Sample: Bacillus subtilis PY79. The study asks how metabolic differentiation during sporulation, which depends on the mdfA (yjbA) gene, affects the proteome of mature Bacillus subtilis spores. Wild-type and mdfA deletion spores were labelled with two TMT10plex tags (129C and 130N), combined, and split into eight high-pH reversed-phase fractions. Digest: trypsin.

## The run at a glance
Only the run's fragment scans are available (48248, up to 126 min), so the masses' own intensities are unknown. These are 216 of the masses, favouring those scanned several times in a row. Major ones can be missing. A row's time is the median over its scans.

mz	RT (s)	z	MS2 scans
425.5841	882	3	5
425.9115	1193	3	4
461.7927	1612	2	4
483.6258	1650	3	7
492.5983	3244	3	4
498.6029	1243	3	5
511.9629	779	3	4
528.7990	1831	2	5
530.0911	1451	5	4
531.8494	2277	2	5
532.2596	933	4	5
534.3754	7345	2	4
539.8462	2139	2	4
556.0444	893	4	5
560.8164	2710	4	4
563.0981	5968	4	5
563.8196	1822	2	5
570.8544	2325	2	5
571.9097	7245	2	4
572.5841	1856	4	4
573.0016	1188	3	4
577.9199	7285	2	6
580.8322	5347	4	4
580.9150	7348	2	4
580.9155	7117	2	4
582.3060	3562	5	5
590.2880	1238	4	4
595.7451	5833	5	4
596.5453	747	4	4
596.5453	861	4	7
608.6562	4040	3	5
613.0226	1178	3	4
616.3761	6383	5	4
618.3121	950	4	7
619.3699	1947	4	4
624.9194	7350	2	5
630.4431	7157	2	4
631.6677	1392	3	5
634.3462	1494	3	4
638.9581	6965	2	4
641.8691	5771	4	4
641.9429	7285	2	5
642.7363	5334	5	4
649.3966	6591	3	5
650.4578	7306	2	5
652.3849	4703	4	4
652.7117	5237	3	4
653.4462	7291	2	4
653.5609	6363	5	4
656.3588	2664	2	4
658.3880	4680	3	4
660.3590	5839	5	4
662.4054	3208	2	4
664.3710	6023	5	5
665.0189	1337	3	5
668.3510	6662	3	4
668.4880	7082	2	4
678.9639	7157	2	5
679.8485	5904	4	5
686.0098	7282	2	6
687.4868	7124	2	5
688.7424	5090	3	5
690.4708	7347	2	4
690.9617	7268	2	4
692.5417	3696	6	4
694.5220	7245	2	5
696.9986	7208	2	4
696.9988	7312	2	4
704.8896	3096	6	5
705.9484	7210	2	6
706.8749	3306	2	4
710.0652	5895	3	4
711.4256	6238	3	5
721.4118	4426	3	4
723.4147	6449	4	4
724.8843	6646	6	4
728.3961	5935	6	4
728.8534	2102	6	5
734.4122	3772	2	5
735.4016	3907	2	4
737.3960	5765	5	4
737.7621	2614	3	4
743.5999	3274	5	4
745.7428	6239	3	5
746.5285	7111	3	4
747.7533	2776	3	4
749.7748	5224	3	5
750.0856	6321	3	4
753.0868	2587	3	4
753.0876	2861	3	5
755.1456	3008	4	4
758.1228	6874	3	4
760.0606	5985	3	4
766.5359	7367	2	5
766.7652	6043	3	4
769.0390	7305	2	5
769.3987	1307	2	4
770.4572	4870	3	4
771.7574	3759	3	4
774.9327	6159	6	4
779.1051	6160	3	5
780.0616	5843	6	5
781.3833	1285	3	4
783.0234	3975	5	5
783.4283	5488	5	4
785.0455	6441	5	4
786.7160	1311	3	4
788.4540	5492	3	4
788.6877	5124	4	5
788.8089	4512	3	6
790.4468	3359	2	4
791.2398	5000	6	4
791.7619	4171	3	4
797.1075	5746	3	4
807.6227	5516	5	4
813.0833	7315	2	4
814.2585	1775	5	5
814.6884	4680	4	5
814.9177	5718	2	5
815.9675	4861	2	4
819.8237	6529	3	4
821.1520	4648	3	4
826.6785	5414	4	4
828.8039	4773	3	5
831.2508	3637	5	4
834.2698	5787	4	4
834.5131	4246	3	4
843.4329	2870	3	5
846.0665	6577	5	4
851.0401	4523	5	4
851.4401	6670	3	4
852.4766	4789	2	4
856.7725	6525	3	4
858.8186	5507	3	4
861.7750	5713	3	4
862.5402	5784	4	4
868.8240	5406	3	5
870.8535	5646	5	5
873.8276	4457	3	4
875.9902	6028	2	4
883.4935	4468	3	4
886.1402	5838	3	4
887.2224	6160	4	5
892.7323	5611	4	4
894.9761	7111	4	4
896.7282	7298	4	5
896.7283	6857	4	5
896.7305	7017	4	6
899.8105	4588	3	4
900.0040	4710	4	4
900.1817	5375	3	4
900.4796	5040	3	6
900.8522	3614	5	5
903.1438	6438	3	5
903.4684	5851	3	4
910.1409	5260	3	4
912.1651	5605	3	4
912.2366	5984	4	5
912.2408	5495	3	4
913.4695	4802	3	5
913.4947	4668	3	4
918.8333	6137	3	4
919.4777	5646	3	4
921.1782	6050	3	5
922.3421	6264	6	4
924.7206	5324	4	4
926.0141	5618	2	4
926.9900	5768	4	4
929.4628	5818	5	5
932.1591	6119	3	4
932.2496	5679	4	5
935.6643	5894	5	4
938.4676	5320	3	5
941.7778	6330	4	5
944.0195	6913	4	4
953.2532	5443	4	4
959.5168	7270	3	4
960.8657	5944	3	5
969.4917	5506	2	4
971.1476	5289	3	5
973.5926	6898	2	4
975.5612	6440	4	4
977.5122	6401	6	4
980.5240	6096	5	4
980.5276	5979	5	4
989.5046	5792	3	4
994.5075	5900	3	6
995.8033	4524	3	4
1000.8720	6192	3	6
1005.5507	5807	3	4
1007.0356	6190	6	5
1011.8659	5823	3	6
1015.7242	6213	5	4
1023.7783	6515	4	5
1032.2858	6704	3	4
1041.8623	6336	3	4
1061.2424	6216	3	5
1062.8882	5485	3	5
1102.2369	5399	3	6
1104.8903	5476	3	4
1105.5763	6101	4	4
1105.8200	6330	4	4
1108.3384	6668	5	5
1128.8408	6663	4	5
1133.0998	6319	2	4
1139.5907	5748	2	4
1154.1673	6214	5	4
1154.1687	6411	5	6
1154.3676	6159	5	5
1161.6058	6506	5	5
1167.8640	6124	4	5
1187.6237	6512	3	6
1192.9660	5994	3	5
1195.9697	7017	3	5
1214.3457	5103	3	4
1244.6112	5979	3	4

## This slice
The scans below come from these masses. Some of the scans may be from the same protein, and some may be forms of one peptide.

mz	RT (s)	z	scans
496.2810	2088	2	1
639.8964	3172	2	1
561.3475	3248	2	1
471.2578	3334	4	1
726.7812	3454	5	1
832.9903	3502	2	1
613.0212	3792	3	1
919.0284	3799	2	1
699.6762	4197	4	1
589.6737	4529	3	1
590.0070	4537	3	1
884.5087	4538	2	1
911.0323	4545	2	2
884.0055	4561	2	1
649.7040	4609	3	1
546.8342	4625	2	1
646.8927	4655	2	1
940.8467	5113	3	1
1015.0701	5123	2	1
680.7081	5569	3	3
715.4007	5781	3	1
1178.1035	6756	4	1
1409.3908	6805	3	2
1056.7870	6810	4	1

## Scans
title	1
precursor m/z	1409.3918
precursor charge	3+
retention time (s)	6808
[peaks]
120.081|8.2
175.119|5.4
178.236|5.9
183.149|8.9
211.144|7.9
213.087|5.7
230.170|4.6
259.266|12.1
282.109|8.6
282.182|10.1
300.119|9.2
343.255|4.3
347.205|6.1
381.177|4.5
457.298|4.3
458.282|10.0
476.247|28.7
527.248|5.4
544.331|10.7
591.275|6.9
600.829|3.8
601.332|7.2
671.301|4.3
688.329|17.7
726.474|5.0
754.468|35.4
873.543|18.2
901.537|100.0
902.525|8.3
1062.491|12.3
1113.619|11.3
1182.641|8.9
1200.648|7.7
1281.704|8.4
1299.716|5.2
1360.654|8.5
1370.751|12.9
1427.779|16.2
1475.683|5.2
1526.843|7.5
Putative peptide: (tmt)-LNSPLFPN(deam)SVAGVIFEPLAFTAVADGQIYM(ox)QPNETAR with an M+2 precursor, 0.90
Protein: Spore cortex-lytic enzyme (sleB, P50739)
Annotated peaks:
120.081  immonium F
175.119  y1
183.149  internal PL-CO
211.144  internal PL
213.087  internal PN(deam)
230.170  whole tag
282.109  internal PN(deam)S-H2O
282.182  internal PLA
300.119  internal PN(deam)S
343.255  b1
347.205  y3
457.298  b2
476.247  y4
527.248  internal PN(deam)SVAG
544.331  b3
601.332  internal PLAFTA
726.474  a5
754.468  b5
873.543  a6
901.537  b6
1113.619  b8
1182.641  b9-H2O
1200.648  b9
1281.704  b10-H2O
1299.716  b10
1370.751  b11
1427.779  b12
1526.843  b13

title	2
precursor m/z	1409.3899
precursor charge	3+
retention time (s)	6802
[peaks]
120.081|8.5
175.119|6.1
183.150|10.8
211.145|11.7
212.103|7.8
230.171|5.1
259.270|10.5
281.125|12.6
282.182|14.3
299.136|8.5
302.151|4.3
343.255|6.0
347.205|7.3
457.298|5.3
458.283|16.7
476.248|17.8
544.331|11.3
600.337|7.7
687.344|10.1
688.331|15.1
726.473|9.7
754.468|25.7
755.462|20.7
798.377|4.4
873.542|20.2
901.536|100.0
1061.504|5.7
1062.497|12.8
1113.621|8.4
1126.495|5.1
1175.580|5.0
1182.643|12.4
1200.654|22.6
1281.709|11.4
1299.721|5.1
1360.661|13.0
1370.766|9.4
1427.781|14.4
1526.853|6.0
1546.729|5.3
Putative peptide: (tmt)-LNSPLFPN(deam)SVAGVIFEPLAFTAVADGQIYM(ox)QPNETAR with an M+2 precursor, 0.90
Protein: Spore cortex-lytic enzyme (sleB, P50739)
Annotated peaks:
120.081  immonium F
175.119  y1
183.150  internal PL-CO
211.145  internal PL
212.103  internal PN
230.171  whole tag
281.125  internal NSP-H2O
282.182  internal PLA
299.136  internal NSP
343.255  b1
347.205  y3
457.298  b2
476.248  y4
544.331  b3
687.344  y6
726.473  a5
754.468  b5
798.377  y7-NH3
873.542  a6
901.536  b6
1061.504  y9-CH4SO
1113.621  b8
1182.643  b9-H2O
1200.654  b9
1281.709  b10-H2O
1299.721  b10
1370.766  b11
1427.781  b12
1526.853  b13

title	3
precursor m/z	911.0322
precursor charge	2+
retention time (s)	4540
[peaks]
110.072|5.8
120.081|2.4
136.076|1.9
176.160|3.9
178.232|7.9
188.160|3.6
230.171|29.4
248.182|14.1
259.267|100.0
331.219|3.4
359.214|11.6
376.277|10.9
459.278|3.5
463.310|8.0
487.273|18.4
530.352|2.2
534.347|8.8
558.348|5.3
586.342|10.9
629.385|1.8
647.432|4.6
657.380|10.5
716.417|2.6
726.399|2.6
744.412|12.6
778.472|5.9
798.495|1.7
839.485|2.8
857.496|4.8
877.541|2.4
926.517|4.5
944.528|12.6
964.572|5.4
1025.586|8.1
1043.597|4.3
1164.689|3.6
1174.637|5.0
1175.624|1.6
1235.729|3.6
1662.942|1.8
Putative peptide: (tmt)-EQVASLSVMIASK(tmt), 0.99
Protein: ATP synthase subunit b (atpF, P37814)
Annotated peaks:
230.171  whole tag
331.219  a1
359.214  b1
376.277  y1
459.278  a2
463.310  y2
487.273  b2
534.347  y3
558.348  a3
586.342  b3
629.385  a4
647.432  y4
657.380  b4
716.417  a5
726.399  b5-H2O
744.412  b5
778.472  y5
839.485  b6-H2O
857.496  b6
877.541  y6
926.517  b7-H2O
944.528  b7
964.572  y7
1025.586  b8-H2O
1043.597  b8
1164.689  y9
1174.637  b9
1235.729  y10

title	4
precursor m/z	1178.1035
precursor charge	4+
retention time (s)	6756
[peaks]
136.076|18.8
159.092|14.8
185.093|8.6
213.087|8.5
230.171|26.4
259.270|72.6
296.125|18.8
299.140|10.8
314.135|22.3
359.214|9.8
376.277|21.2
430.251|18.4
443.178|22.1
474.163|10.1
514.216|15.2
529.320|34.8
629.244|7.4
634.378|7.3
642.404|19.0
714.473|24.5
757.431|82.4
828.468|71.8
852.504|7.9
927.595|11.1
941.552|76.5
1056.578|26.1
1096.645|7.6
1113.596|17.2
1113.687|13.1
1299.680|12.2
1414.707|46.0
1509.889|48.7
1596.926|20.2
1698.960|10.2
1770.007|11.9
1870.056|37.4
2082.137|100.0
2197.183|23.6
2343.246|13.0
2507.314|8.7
Putative peptide: (tmt)-EAVLDAIN(deam)GWDPSEEALYYFNPDTATSPWIWGRPQIK(tmt), 0.90
Protein: Spore cortex-lytic enzyme (sleB, P50739)
Annotated peaks:
136.076  immonium Y
159.092  immonium W
185.093  internal PS
213.087  internal DP
230.171  whole tag
296.125  internal PSE-H2O
314.135  internal PSE
359.214  b1
376.277  y1
430.251  b2
443.178  internal PSEE
474.163  internal N(deam)GWD
514.216  internal PSEEA
529.320  b3
642.404  b4
714.473  y4
757.431  b5
828.468  b6
927.595  y6
941.552  b7
1056.578  b8
1096.645  y7-NH3
1113.596  b9
1299.680  b10
1414.707  b11
1509.889  y10
1596.926  y11
1870.056  y14
2082.137  y16
2343.246  y18

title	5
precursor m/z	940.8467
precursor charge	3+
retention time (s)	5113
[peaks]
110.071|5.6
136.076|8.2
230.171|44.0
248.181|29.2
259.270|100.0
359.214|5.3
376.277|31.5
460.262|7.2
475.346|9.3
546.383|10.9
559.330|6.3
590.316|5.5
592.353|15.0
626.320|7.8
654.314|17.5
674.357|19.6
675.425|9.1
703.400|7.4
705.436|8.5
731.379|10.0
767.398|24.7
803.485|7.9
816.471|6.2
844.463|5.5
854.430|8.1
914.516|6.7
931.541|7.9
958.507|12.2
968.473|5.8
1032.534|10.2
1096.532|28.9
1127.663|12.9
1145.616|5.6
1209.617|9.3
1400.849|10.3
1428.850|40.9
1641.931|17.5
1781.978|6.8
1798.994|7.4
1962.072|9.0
Putative peptide: (tmt)-M(ox)NYISNQLLSGLNPVQQEAVK(tmt), 0.99
Protein: ATP-dependent DNA helicase PcrA (pcrA, O34580)
Annotated peaks:
136.076  immonium Y
230.171  whole tag
376.277  y1
475.346  y2
546.383  y3
590.316  b3-CH4SO
626.320  a3
654.314  b3
675.425  y4
703.400  b4-CH4SO
767.398  b4
803.485  y5
854.430  b5
914.516  y6-NH3
931.541  y6
968.473  b6
1032.534  b7-CH4SO
1096.532  b7
1127.663  y8
1145.616  b8-CH4SO
1209.617  b8

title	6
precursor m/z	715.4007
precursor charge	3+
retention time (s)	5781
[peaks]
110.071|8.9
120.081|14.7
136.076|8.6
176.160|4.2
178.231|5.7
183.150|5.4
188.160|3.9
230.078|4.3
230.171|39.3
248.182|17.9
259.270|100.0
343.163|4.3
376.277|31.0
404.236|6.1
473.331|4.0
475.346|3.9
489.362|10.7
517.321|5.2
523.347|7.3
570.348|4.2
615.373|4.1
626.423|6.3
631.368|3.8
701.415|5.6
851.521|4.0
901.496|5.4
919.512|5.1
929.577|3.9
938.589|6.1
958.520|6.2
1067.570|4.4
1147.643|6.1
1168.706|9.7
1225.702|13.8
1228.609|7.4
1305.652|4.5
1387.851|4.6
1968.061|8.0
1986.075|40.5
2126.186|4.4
Putative peptide: (tmt)-NFSILDTADQLSVIK(tmt) + a sodium ion in place of a proton (+21.982 Da) (site open), 0.40
Protein: ATP-dependent DNA helicase PcrA (pcrA, O34580), if the peptide is right
Annotated peaks:
120.081  immonium F
230.171  whole tag
376.277  y1
489.362  y2
901.496  b6-H2O
919.512  b6
1225.702  y9
1228.609  b9

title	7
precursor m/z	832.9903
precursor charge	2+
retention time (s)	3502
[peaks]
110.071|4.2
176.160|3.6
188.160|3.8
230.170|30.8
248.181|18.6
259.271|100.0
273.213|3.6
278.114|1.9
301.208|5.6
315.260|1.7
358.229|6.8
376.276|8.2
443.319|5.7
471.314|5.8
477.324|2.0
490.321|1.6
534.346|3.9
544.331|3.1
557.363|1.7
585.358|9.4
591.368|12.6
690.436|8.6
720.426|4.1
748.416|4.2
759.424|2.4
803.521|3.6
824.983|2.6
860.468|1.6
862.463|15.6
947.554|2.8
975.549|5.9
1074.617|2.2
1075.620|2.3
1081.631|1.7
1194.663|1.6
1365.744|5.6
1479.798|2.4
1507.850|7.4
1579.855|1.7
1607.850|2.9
Putative peptide: (tmt)-AGLNYNIVGGTK(tmt), 0.99
Protein: ATP-dependent DNA helicase PcrA (pcrA, O34580)
Annotated peaks:
230.170  whole tag
273.213  a1
301.208  b1
358.229  b2
376.276  y1
443.319  a3
471.314  b3
477.324  y2
534.346  y3
557.363  a4
585.358  b4
591.368  y4
690.436  y5
720.426  a5
748.416  b5
803.521  y6
862.463  b6
947.554  a7
975.549  b7
1074.617  b8
1075.620  b8 iso1
1194.663  y9

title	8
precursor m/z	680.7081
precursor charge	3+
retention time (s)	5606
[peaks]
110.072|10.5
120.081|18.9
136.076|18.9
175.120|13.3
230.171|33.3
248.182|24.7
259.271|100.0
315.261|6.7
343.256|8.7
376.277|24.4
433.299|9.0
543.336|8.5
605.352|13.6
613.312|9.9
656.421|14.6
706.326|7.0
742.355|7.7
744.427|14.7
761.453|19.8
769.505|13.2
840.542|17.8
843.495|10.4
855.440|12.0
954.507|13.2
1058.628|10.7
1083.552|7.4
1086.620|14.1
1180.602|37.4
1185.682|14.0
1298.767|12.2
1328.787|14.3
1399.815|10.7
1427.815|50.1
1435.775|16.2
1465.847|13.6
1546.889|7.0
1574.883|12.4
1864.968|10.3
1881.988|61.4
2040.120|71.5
Putative peptide: (tmt)-LFDRVPEVLEFYQR, 0.99
Protein: ATP-dependent DNA helicase PcrA (pcrA, O34580)
Annotated peaks:
120.081  immonium F
136.076  immonium Y
175.120  y1
230.171  whole tag
315.261  a1
343.256  b1
605.352  b3
613.312  y4
742.355  y5
744.427  b4-NH3
761.453  b4
843.495  b5-NH3
855.440  y6
954.507  y7
1058.628  a7
1083.552  y8
1086.620  b7
1180.602  y9
1185.682  b8
1298.767  b9
1399.815  a10
1427.815  b10
1435.775  y11
1546.889  a11
1574.883  b11
2040.120  prec

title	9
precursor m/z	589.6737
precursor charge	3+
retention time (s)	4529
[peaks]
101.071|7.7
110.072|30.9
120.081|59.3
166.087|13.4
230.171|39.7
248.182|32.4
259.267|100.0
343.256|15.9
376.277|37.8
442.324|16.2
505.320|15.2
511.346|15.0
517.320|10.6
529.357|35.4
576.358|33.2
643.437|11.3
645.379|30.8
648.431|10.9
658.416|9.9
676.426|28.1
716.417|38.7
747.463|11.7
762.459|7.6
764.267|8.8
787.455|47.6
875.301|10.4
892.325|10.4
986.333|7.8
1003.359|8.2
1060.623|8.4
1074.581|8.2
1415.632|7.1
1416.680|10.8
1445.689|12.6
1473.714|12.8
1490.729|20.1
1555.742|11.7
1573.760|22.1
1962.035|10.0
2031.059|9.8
Putative peptide: (tmt)-SSLQAAFASVAEK(tmt), 0.99
Protein: Formyltetrahydrofolate deformylase (purU, O34990)
Annotated peaks:
101.071  immonium Q
120.081  immonium F
230.171  whole tag
376.277  y1
505.320  y2
517.320  b3
576.358  y3
645.379  b4
716.417  b5
762.459  y5
787.455  b6
1074.581  b9-H2O

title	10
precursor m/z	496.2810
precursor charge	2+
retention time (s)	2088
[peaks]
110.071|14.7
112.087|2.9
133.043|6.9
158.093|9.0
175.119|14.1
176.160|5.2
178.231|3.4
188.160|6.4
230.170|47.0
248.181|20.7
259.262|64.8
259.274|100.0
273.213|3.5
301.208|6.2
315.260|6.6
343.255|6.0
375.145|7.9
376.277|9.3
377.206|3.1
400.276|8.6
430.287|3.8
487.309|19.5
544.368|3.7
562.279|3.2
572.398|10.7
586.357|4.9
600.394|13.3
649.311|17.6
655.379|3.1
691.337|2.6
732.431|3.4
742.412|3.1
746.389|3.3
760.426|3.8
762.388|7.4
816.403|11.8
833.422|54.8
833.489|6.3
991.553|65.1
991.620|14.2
Putative peptide: (tmt)-ISGLC(cam)GR, 0.99
Protein: Stage 0 sporulation protein YaaT (yaaT, P37541)
Annotated peaks:
112.087  immonium R-NH3
133.043  immonium C(cam)
158.093  y1-NH3
175.119  y1
230.170  whole tag
315.260  a1
343.255  b1
375.145  y3-NH3
430.287  b2
487.309  b3
562.279  y5
572.398  a4
600.394  b4
649.311  y6
732.431  a5
742.412  b5-H2O
760.426  b5
991.553  prec

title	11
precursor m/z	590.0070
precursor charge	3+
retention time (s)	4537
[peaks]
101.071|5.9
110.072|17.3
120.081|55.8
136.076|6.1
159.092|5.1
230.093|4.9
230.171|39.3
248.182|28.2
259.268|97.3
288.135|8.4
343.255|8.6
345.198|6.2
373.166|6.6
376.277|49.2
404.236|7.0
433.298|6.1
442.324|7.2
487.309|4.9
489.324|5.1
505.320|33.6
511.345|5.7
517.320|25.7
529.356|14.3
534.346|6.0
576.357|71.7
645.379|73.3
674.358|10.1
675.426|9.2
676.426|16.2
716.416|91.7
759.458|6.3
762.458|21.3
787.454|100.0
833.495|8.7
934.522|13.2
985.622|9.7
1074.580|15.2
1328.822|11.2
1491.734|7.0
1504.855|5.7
Putative peptide: (tmt)-SSLQAAFASVAEK(tmt) with an M+1 precursor, 0.99
Protein: Formyltetrahydrofolate deformylase (purU, O34990)
Annotated peaks:
101.071  immonium Q
120.081  immonium F
230.171  whole tag
376.277  y1
404.236  b2
487.309  y2-H2O
489.324  a3
505.320  y2
517.320  b3
576.357  y3
645.379  b4
675.426  y4
676.426  y4 iso1
716.416  b5
759.458  a6
762.458  y5
787.454  b6
833.495  y6
934.522  b7
1074.580  b9-H2O

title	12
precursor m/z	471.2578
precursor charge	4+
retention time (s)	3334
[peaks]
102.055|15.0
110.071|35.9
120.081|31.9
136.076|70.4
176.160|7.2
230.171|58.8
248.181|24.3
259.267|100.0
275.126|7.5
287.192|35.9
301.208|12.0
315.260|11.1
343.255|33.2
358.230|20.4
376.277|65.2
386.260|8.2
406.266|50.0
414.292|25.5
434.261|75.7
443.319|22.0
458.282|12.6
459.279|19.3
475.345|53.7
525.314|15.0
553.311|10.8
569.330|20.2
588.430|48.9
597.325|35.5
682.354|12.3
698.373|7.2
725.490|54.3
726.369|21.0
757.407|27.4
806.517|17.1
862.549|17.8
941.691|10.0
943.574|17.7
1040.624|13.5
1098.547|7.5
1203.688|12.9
Putative peptide: (tmt)-GFYEFM(ox)HHLVK(tmt), 0.99
Protein: High-affinity zinc uptake system ATP-binding protein ZnuC (znuC, O34946)
Annotated peaks:
102.055  immonium E
110.071  immonium H
120.081  immonium F
136.076  immonium Y
230.171  whole tag
275.126  internal HH
287.192  b1
376.277  y1
406.266  a2
434.261  b2
475.345  y2
569.330  a3
588.430  y3
597.325  b3
698.373  a4
725.490  y4
726.369  b4
862.549  y5

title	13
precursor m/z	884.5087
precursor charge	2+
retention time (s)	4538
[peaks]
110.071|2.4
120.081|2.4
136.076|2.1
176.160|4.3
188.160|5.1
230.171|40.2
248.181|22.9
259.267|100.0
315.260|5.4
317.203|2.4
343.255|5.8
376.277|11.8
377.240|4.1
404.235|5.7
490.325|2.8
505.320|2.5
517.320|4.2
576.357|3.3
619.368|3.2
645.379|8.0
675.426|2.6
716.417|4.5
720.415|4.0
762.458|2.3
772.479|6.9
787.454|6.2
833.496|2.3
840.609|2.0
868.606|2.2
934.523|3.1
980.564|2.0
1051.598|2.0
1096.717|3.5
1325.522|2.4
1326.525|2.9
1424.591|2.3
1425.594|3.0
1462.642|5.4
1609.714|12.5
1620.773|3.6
Putative peptide: (tmt)-SSLQAAFASVAEK(tmt) with an M+1 precursor, 0.99
Protein: Formyltetrahydrofolate deformylase (purU, O34990)
Annotated peaks:
120.081  immonium F
230.171  whole tag
317.203  b1
376.277  y1
404.235  b2
505.320  y2
517.320  b3
576.357  y3
645.379  b4
675.426  y4
716.417  b5
762.458  y5
787.454  b6
833.496  y6
934.523  b7
980.564  y7
1051.598  y8

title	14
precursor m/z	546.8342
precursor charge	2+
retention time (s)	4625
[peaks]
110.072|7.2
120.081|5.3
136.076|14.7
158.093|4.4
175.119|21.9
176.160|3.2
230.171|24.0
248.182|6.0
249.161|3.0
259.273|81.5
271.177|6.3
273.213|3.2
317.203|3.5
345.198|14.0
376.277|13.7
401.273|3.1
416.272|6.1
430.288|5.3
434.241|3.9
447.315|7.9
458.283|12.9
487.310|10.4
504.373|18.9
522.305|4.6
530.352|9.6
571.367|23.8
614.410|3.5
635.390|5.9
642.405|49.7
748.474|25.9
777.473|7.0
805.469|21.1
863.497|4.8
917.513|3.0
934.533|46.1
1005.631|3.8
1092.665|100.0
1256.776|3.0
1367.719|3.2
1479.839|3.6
Putative peptide: (tmt)-DILAYLR, 0.99
Protein: ATP-dependent DNA helicase PcrA (pcrA, O34580)
Annotated peaks:
136.076  immonium Y
158.093  y1-NH3
175.119  y1
230.171  whole tag
271.177  y2-NH3
317.203  a1
345.198  b1
430.288  a2
434.241  y3-NH3
458.283  b2
522.305  y4
571.367  b3
614.410  a4
635.390  y5
642.405  b4
748.474  y6
777.473  a5
805.469  b5
1092.665  prec

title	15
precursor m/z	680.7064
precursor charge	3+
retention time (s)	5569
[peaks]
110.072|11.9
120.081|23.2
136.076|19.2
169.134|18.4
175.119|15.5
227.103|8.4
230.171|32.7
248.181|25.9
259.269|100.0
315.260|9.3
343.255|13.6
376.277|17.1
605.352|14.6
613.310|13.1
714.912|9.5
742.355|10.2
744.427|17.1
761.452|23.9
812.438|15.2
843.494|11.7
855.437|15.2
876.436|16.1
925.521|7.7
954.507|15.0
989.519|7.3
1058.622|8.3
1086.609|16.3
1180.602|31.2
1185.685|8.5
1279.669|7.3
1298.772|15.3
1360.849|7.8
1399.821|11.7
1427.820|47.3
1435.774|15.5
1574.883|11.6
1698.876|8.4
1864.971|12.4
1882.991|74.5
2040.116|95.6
The same precursor as scan 8. The peaks in common include scan 8's b11, y1, y4, y5, y6, y7, y9 and y11.
Putative peptide: (tmt)-LFDRVPEVLEFYQR, 0.99
Protein: ATP-dependent DNA helicase PcrA (pcrA, O34580)
Annotated peaks:
120.081  immonium F
136.076  immonium Y
175.119  y1
227.103  internal PE
230.171  whole tag
315.260  a1
343.255  b1
605.352  b3
613.310  y4
742.355  y5
744.427  b4-NH3
761.452  b4
843.494  b5-NH3
855.437  y6
954.507  y7
1058.622  a7
1086.609  b7
1180.602  y9
1185.685  b8
1279.669  y10
1298.772  b9
1399.821  a10
1427.820  b10
1435.774  y11
1574.883  b11
2040.116  prec

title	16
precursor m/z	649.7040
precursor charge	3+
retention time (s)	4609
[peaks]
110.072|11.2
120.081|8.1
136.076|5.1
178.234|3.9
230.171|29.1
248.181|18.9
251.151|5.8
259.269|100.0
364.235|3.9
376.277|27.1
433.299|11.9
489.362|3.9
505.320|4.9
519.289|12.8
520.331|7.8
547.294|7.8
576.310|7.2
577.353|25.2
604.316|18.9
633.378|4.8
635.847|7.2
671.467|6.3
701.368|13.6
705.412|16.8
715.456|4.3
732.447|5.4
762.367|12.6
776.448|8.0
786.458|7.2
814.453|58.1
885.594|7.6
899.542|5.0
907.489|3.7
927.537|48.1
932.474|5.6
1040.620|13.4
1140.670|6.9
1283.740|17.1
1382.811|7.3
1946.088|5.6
Putative peptide: (tmt)-TTDGPLLLMAGAGSGK(tmt), 0.99
Protein: ATP-dependent DNA helicase PcrA (pcrA, O34580)
Annotated peaks:
230.171  whole tag
376.277  y1
433.299  y2
520.331  y3
547.294  b3
577.353  y4
604.316  b4
701.368  b5
705.412  y6
776.448  y7
786.458  a6
814.453  b6
899.542  a7
907.489  y8
927.537  b7
1040.620  b8
1382.811  y13-H2O

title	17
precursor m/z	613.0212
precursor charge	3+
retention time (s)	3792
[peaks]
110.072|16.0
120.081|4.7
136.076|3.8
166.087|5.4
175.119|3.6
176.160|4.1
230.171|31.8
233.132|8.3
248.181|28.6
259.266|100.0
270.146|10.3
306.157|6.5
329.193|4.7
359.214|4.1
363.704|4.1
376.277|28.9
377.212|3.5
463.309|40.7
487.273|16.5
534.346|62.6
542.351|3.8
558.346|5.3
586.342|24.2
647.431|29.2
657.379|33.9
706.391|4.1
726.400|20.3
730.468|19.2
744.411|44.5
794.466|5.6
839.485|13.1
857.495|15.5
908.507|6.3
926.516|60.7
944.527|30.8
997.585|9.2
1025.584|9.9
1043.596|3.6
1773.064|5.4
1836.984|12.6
Against scan 3, this peptide measures about 15.99 Da heavier. The peaks in common include scan 3's b5, b6, b7, b8, y1, y2, y3 and y4. Shifted by that mass: that scan's y5 to 794.466.
Putative peptide: (tmt)-EQVASLSVM(ox)IASK(tmt), 0.99
Protein: ATP synthase subunit b (atpF, P37814)
Annotated peaks:
230.171  whole tag
359.214  b1
376.277  y1
463.309  y2
487.273  b2
534.346  y3
558.346  a3
586.342  b3
647.431  y4
657.379  b4
726.400  b5-H2O
730.468  y5-CH4SO
744.411  b5
794.466  y5
839.485  b6-H2O
857.495  b6
926.516  b7-H2O
944.527  b7
1025.584  b8-H2O
1043.596  b8

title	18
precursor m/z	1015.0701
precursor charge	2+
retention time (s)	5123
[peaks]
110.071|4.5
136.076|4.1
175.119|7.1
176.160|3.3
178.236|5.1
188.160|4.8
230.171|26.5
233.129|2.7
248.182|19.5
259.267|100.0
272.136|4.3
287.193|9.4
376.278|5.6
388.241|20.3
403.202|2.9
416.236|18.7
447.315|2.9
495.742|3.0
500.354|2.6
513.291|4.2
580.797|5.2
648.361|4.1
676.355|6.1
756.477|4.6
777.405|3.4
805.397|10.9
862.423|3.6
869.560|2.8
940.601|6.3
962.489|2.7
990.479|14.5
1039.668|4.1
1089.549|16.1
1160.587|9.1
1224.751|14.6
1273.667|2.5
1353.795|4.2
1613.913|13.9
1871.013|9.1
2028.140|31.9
Putative peptide: (tmt)-GEPYEGQVAIAAVILNR, 0.99
Protein: Spore cortex-lytic enzyme (sleB, P50739)
Annotated peaks:
136.076  immonium Y
175.119  y1
230.171  whole tag
272.136  y2-NH3
287.193  b1
388.241  a2
416.236  b2
513.291  b3
648.361  a4
676.355  b4
756.477  y7
777.405  a5
805.397  b5
862.423  b6
869.560  y8
940.601  y9
962.489  a7
990.479  b7
1039.668  y10
1089.549  b8
1160.587  b9
1224.751  y12
1273.667  b10
1353.795  y13
1613.913  y15

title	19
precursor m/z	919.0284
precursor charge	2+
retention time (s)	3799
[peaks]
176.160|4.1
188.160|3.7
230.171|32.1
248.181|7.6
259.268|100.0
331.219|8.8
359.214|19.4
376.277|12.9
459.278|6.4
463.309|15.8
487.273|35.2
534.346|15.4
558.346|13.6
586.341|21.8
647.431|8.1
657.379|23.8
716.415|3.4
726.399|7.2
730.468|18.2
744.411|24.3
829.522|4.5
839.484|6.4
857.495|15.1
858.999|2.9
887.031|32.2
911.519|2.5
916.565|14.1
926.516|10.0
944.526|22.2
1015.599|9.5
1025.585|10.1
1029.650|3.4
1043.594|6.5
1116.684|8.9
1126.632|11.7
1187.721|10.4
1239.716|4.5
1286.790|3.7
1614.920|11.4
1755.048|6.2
The same neutral mass as scan 17, at another charge and at about the same time. Shared peaks include scan 17's b5, b6, b7, b8, y1, y2, y3 and y4.
Putative peptide: (tmt)-EQVASLSVM(ox)IASK(tmt), 0.99
Protein: ATP synthase subunit b (atpF, P37814)
Annotated peaks:
230.171  whole tag
331.219  a1
359.214  b1
376.277  y1
459.278  a2
463.309  y2
487.273  b2
534.346  y3
558.346  a3
586.341  b3
647.431  y4
657.379  b4
716.415  a5
726.399  b5-H2O
730.468  y5-CH4SO
744.411  b5
839.484  b6-H2O
857.495  b6
887.031  prec-CH4SO++
916.565  y7-CH4SO
926.516  b7-H2O
944.526  b7
1015.599  a8
1025.585  b8-H2O
1029.650  y8-CH4SO
1043.594  b8
1116.684  y9-CH4SO
1126.632  b9-CH4SO
1187.721  y10-CH4SO
1239.716  b10-CH4SO
1286.790  y11-CH4SO

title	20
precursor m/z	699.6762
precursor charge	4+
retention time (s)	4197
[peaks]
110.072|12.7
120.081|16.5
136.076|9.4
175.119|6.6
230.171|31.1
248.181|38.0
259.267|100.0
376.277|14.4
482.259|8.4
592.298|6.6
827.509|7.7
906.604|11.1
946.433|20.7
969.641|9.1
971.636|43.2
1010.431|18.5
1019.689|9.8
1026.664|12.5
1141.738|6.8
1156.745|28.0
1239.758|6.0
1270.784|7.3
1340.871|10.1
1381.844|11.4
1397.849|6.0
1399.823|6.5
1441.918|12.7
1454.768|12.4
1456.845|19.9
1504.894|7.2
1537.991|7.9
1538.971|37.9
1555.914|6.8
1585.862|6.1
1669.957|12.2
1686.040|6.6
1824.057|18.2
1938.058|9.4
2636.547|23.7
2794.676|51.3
Putative peptide: none found

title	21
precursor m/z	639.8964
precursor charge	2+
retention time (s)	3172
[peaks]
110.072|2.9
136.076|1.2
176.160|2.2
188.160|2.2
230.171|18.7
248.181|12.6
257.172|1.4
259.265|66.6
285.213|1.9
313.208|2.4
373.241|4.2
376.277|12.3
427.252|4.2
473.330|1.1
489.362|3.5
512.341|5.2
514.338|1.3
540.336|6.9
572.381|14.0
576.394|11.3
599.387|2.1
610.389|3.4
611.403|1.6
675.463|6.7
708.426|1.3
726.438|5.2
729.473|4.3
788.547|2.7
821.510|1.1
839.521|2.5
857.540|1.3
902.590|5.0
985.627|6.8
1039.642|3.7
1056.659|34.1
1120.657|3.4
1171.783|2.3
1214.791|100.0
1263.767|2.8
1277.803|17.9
Putative peptide: (tmt)-M(ox)NLVSLK(tmt), 0.90
Protein: High-affinity zinc uptake system ATP-binding protein ZnuC (znuC, O34946)
Annotated peaks:
230.171  whole tag
376.277  y1
427.252  b2-CH4SO
489.362  y2
540.336  b3-CH4SO
576.394  y3
675.463  y4
726.438  b5-CH4SO
788.547  y5
839.521  b6-CH4SO
902.590  y6

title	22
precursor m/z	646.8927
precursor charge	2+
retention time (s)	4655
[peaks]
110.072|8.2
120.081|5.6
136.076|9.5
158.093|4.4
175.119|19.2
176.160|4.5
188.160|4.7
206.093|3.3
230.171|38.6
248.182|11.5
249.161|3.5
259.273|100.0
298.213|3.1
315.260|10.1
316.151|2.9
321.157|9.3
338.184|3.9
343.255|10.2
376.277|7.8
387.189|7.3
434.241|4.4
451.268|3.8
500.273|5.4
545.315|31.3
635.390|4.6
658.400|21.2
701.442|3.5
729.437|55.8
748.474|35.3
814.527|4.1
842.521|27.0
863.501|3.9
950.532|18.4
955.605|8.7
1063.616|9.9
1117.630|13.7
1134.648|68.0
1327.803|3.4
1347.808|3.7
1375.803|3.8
Putative peptide: (tmt)-LSDIAILYR, 0.99
Protein: ATP-dependent DNA helicase PcrA (pcrA, O34580)
Annotated peaks:
136.076  immonium Y
158.093  y1-NH3
175.119  y1
230.171  whole tag
298.213  internal IAI
315.260  a1
316.151  internal SDI
321.157  y2-NH3
338.184  y2
343.255  b1
387.189  internal SDIA
434.241  y3-NH3
451.268  y3
545.315  b3
635.390  y5
658.400  b4
701.442  a5
729.437  b5
748.474  y6
814.527  a6
842.521  b6
863.501  y7
950.532  y8
955.605  b7

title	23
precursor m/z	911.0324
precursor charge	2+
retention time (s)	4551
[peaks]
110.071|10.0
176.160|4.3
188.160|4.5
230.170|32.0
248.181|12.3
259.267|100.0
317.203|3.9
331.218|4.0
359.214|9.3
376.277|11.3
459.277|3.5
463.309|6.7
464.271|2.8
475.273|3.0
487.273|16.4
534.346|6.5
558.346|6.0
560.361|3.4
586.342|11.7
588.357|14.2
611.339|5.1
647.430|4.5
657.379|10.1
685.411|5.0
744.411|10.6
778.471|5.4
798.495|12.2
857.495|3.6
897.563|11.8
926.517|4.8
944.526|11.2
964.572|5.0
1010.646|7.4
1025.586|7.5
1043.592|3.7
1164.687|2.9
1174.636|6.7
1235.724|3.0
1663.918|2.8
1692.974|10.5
The same precursor as scan 3 and at about the same time. The peaks in common include that scan's y1, y2, y3, y4, y5, y7, y9 and y10.
Putative peptide: (tmt)-EQVASLSVMIASK(tmt), 0.99
Protein: ATP synthase subunit b (atpF, P37814)
Annotated peaks:
230.170  whole tag
331.218  a1
359.214  b1
376.277  y1
459.277  a2
463.309  y2
487.273  b2
534.346  y3
558.346  a3
586.342  b3
647.430  y4
657.379  b4
744.411  b5
778.471  y5
857.495  b6
926.517  b7-H2O
944.526  b7
964.572  y7
1025.586  b8-H2O
1043.592  b8
1164.687  y9
1174.636  b9
1235.724  y10

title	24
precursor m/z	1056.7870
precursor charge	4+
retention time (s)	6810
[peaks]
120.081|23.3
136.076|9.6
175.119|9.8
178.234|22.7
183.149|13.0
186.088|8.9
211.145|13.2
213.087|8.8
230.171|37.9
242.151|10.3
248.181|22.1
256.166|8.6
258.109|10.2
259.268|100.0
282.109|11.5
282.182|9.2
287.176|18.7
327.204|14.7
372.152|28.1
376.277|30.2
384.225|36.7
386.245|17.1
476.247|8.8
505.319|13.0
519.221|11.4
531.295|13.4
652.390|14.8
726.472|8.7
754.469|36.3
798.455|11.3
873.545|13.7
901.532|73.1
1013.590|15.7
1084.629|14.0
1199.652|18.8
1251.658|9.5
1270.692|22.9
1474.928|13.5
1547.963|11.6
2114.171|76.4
Putative peptide: (tmt)-LNSPLFPNSVAGVIFEPLAFTAVADGQIYM(ox)QPN(deam)ETAR, 0.40 or (tmt)-LNSPLFPNSVAGVIFEPLAFTAVADGQIYM(ox)QPNETAR with an M+1 precursor, 0.10 or (tmt)-LNSPLFPNSVAGVIFEPLAFTAVADGQ(deam)IYM(ox)QPNETAR, 0.05
Either deamidation, or the instrument picked a heavier isotope.
Protein: Spore cortex-lytic enzyme (sleB, P50739), if the peptide is right
Annotated peaks (first sequence):
120.081  immonium F
136.076  immonium Y
175.119  y1
230.171  whole tag
242.151  internal AVA
282.182  internal PLA
327.204  internal VAGV
372.152  internal ADGQ
476.247  y4
726.472  a5
754.469  b5
873.545  a6
901.532  b6
1199.652  b9

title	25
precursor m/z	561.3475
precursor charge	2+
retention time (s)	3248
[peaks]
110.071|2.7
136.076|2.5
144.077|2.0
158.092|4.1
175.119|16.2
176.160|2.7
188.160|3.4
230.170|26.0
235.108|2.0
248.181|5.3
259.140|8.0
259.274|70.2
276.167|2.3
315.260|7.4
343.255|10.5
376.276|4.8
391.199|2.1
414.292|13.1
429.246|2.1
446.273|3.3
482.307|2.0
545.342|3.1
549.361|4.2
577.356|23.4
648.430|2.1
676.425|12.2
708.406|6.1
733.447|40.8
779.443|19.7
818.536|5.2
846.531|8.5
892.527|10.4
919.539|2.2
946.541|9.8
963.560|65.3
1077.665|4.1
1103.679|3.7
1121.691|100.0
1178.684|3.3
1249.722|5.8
Putative peptide: (tmt)-LAYVGITR, 0.99
Protein: ATP-dependent DNA helicase PcrA (pcrA, O34580)
Annotated peaks:
136.076  immonium Y
158.092  y1-NH3
175.119  y1
230.170  whole tag
259.140  y2-NH3
276.167  y2
315.260  a1
343.255  b1
391.199  internal AYVG
414.292  b2
429.246  y4-NH3
446.273  y4
545.342  y5
549.361  a3
577.356  b3
648.430  a4
676.425  b4
708.406  y6
733.447  b5
779.443  y7
818.536  a6
846.531  b6
1121.691  prec

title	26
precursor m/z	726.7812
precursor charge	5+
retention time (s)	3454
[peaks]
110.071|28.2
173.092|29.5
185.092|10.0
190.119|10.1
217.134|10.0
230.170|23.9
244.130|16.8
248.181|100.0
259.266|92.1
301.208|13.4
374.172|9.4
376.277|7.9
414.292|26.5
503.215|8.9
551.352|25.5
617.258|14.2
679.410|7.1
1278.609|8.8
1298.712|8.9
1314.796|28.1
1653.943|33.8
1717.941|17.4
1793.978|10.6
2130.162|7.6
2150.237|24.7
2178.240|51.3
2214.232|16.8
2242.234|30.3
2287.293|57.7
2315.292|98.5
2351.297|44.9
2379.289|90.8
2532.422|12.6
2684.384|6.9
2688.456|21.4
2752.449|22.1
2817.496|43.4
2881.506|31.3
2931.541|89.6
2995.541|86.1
Putative peptide: not identified

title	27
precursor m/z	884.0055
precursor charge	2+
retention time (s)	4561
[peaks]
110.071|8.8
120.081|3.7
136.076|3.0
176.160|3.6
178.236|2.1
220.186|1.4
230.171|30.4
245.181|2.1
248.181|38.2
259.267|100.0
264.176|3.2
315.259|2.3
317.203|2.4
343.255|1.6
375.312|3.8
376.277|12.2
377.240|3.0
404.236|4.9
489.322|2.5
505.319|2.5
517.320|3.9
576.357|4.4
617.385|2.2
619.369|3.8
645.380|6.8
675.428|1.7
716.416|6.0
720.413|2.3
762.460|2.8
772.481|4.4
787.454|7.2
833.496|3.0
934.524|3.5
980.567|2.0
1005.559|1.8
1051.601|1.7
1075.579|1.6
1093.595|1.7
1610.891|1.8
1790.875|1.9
Same neutral mass as scan 9, in a different charge state. Shared peaks include that scan's b3, b4, b5, b6, y1, y2, y3 and y5.
Putative peptide: (tmt)-SSLQAAFASVAEK(tmt), 0.99
Protein: Formyltetrahydrofolate deformylase (purU, O34990)
Annotated peaks:
120.081  immonium F
230.171  whole tag
317.203  b1
376.277  y1
404.236  b2
489.322  a3
505.319  y2
517.320  b3
576.357  y3
617.385  a4
645.380  b4
675.428  y4
716.416  b5
762.460  y5
787.454  b6
833.496  y6
934.524  b7
980.567  y7
1005.559  b8
1051.601  y8

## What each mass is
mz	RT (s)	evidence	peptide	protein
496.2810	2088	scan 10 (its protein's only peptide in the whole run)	(tmt)-ISGLC(cam)GR	yaaT (rests on one peptide)
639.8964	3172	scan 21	(tmt)-M(ox)NLVSLK(tmt)	znuC
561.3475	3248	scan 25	(tmt)-LAYVGITR	pcrA
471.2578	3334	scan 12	(tmt)-GFYEFM(ox)HHLVK(tmt)	znuC
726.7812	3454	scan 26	unknown	-
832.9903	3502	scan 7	(tmt)-AGLNYNIVGGTK(tmt)	pcrA
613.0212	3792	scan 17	(tmt)-EQVASLSVM(ox)IASK(tmt)	atpF
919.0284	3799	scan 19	(tmt)-EQVASLSVM(ox)IASK(tmt)	atpF
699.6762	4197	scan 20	unknown	-
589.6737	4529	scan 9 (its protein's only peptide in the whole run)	(tmt)-SSLQAAFASVAEK(tmt)	purU (rests on one peptide)
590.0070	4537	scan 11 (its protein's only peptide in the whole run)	(tmt)-SSLQAAFASVAEK(tmt) with an M+1 precursor	purU (rests on one peptide)
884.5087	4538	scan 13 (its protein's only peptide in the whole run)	(tmt)-SSLQAAFASVAEK(tmt) with an M+1 precursor	purU (rests on one peptide)
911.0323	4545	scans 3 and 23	(tmt)-EQVASLSVMIASK(tmt)	atpF
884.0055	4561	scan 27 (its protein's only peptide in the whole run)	(tmt)-SSLQAAFASVAEK(tmt)	purU (rests on one peptide)
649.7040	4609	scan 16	(tmt)-TTDGPLLLMAGAGSGK(tmt)	pcrA
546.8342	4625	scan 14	(tmt)-DILAYLR	pcrA
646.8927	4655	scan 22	(tmt)-LSDIAILYR	pcrA
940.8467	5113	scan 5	(tmt)-M(ox)NYISNQLLSGLNPVQQEAVK(tmt)	pcrA
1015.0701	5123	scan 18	(tmt)-GEPYEGQVAIAAVILNR	sleB
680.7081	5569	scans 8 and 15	(tmt)-LFDRVPEVLEFYQR	pcrA
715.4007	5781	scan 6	(tmt)-NFSILDTADQLSVIK(tmt), carrying a sodium ion in place of a proton (+21.982 Da) at an undetermined site (only a guess)	pcrA, if the peptide is right
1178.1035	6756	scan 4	(tmt)-EAVLDAIN(deam)GWDPSEEALYYFNPDTATSPWIWGRPQIK(tmt)	sleB
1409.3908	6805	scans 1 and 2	(tmt)-LNSPLFPN(deam)SVAGVIFEPLAFTAVADGQIYM(ox)QPNETAR with an M+2 precursor	sleB
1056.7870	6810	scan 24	(tmt)-LNSPLFPNSVAGVIFEPLAFTAVADGQIYM(ox)QPN(deam)ETAR (only a guess)	sleB, if the peptide is right

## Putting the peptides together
- Scans 1, 2, 4 and 18: 3 peptides of Spore cortex-lytic enzyme (sleB, P50739). These scans cover residues 206-296 of its 305 residues. Scan 24 may belong here too.
- Scans 5, 7, 8, 14, 15, 16, 22 and 25: 7 peptides of ATP-dependent DNA helicase PcrA (pcrA, O34580). These scans cover residues 1-37, 202-215, 351-359, 374-385, 394-400 and 604-611 of its 739 residues. Scan 6 may belong here too.
- Scans 12 and 21: 2 peptides of High-affinity zinc uptake system ATP-binding protein ZnuC (znuC, O34946). These scans cover residues 1-7 and 175-185 of its 231 residues.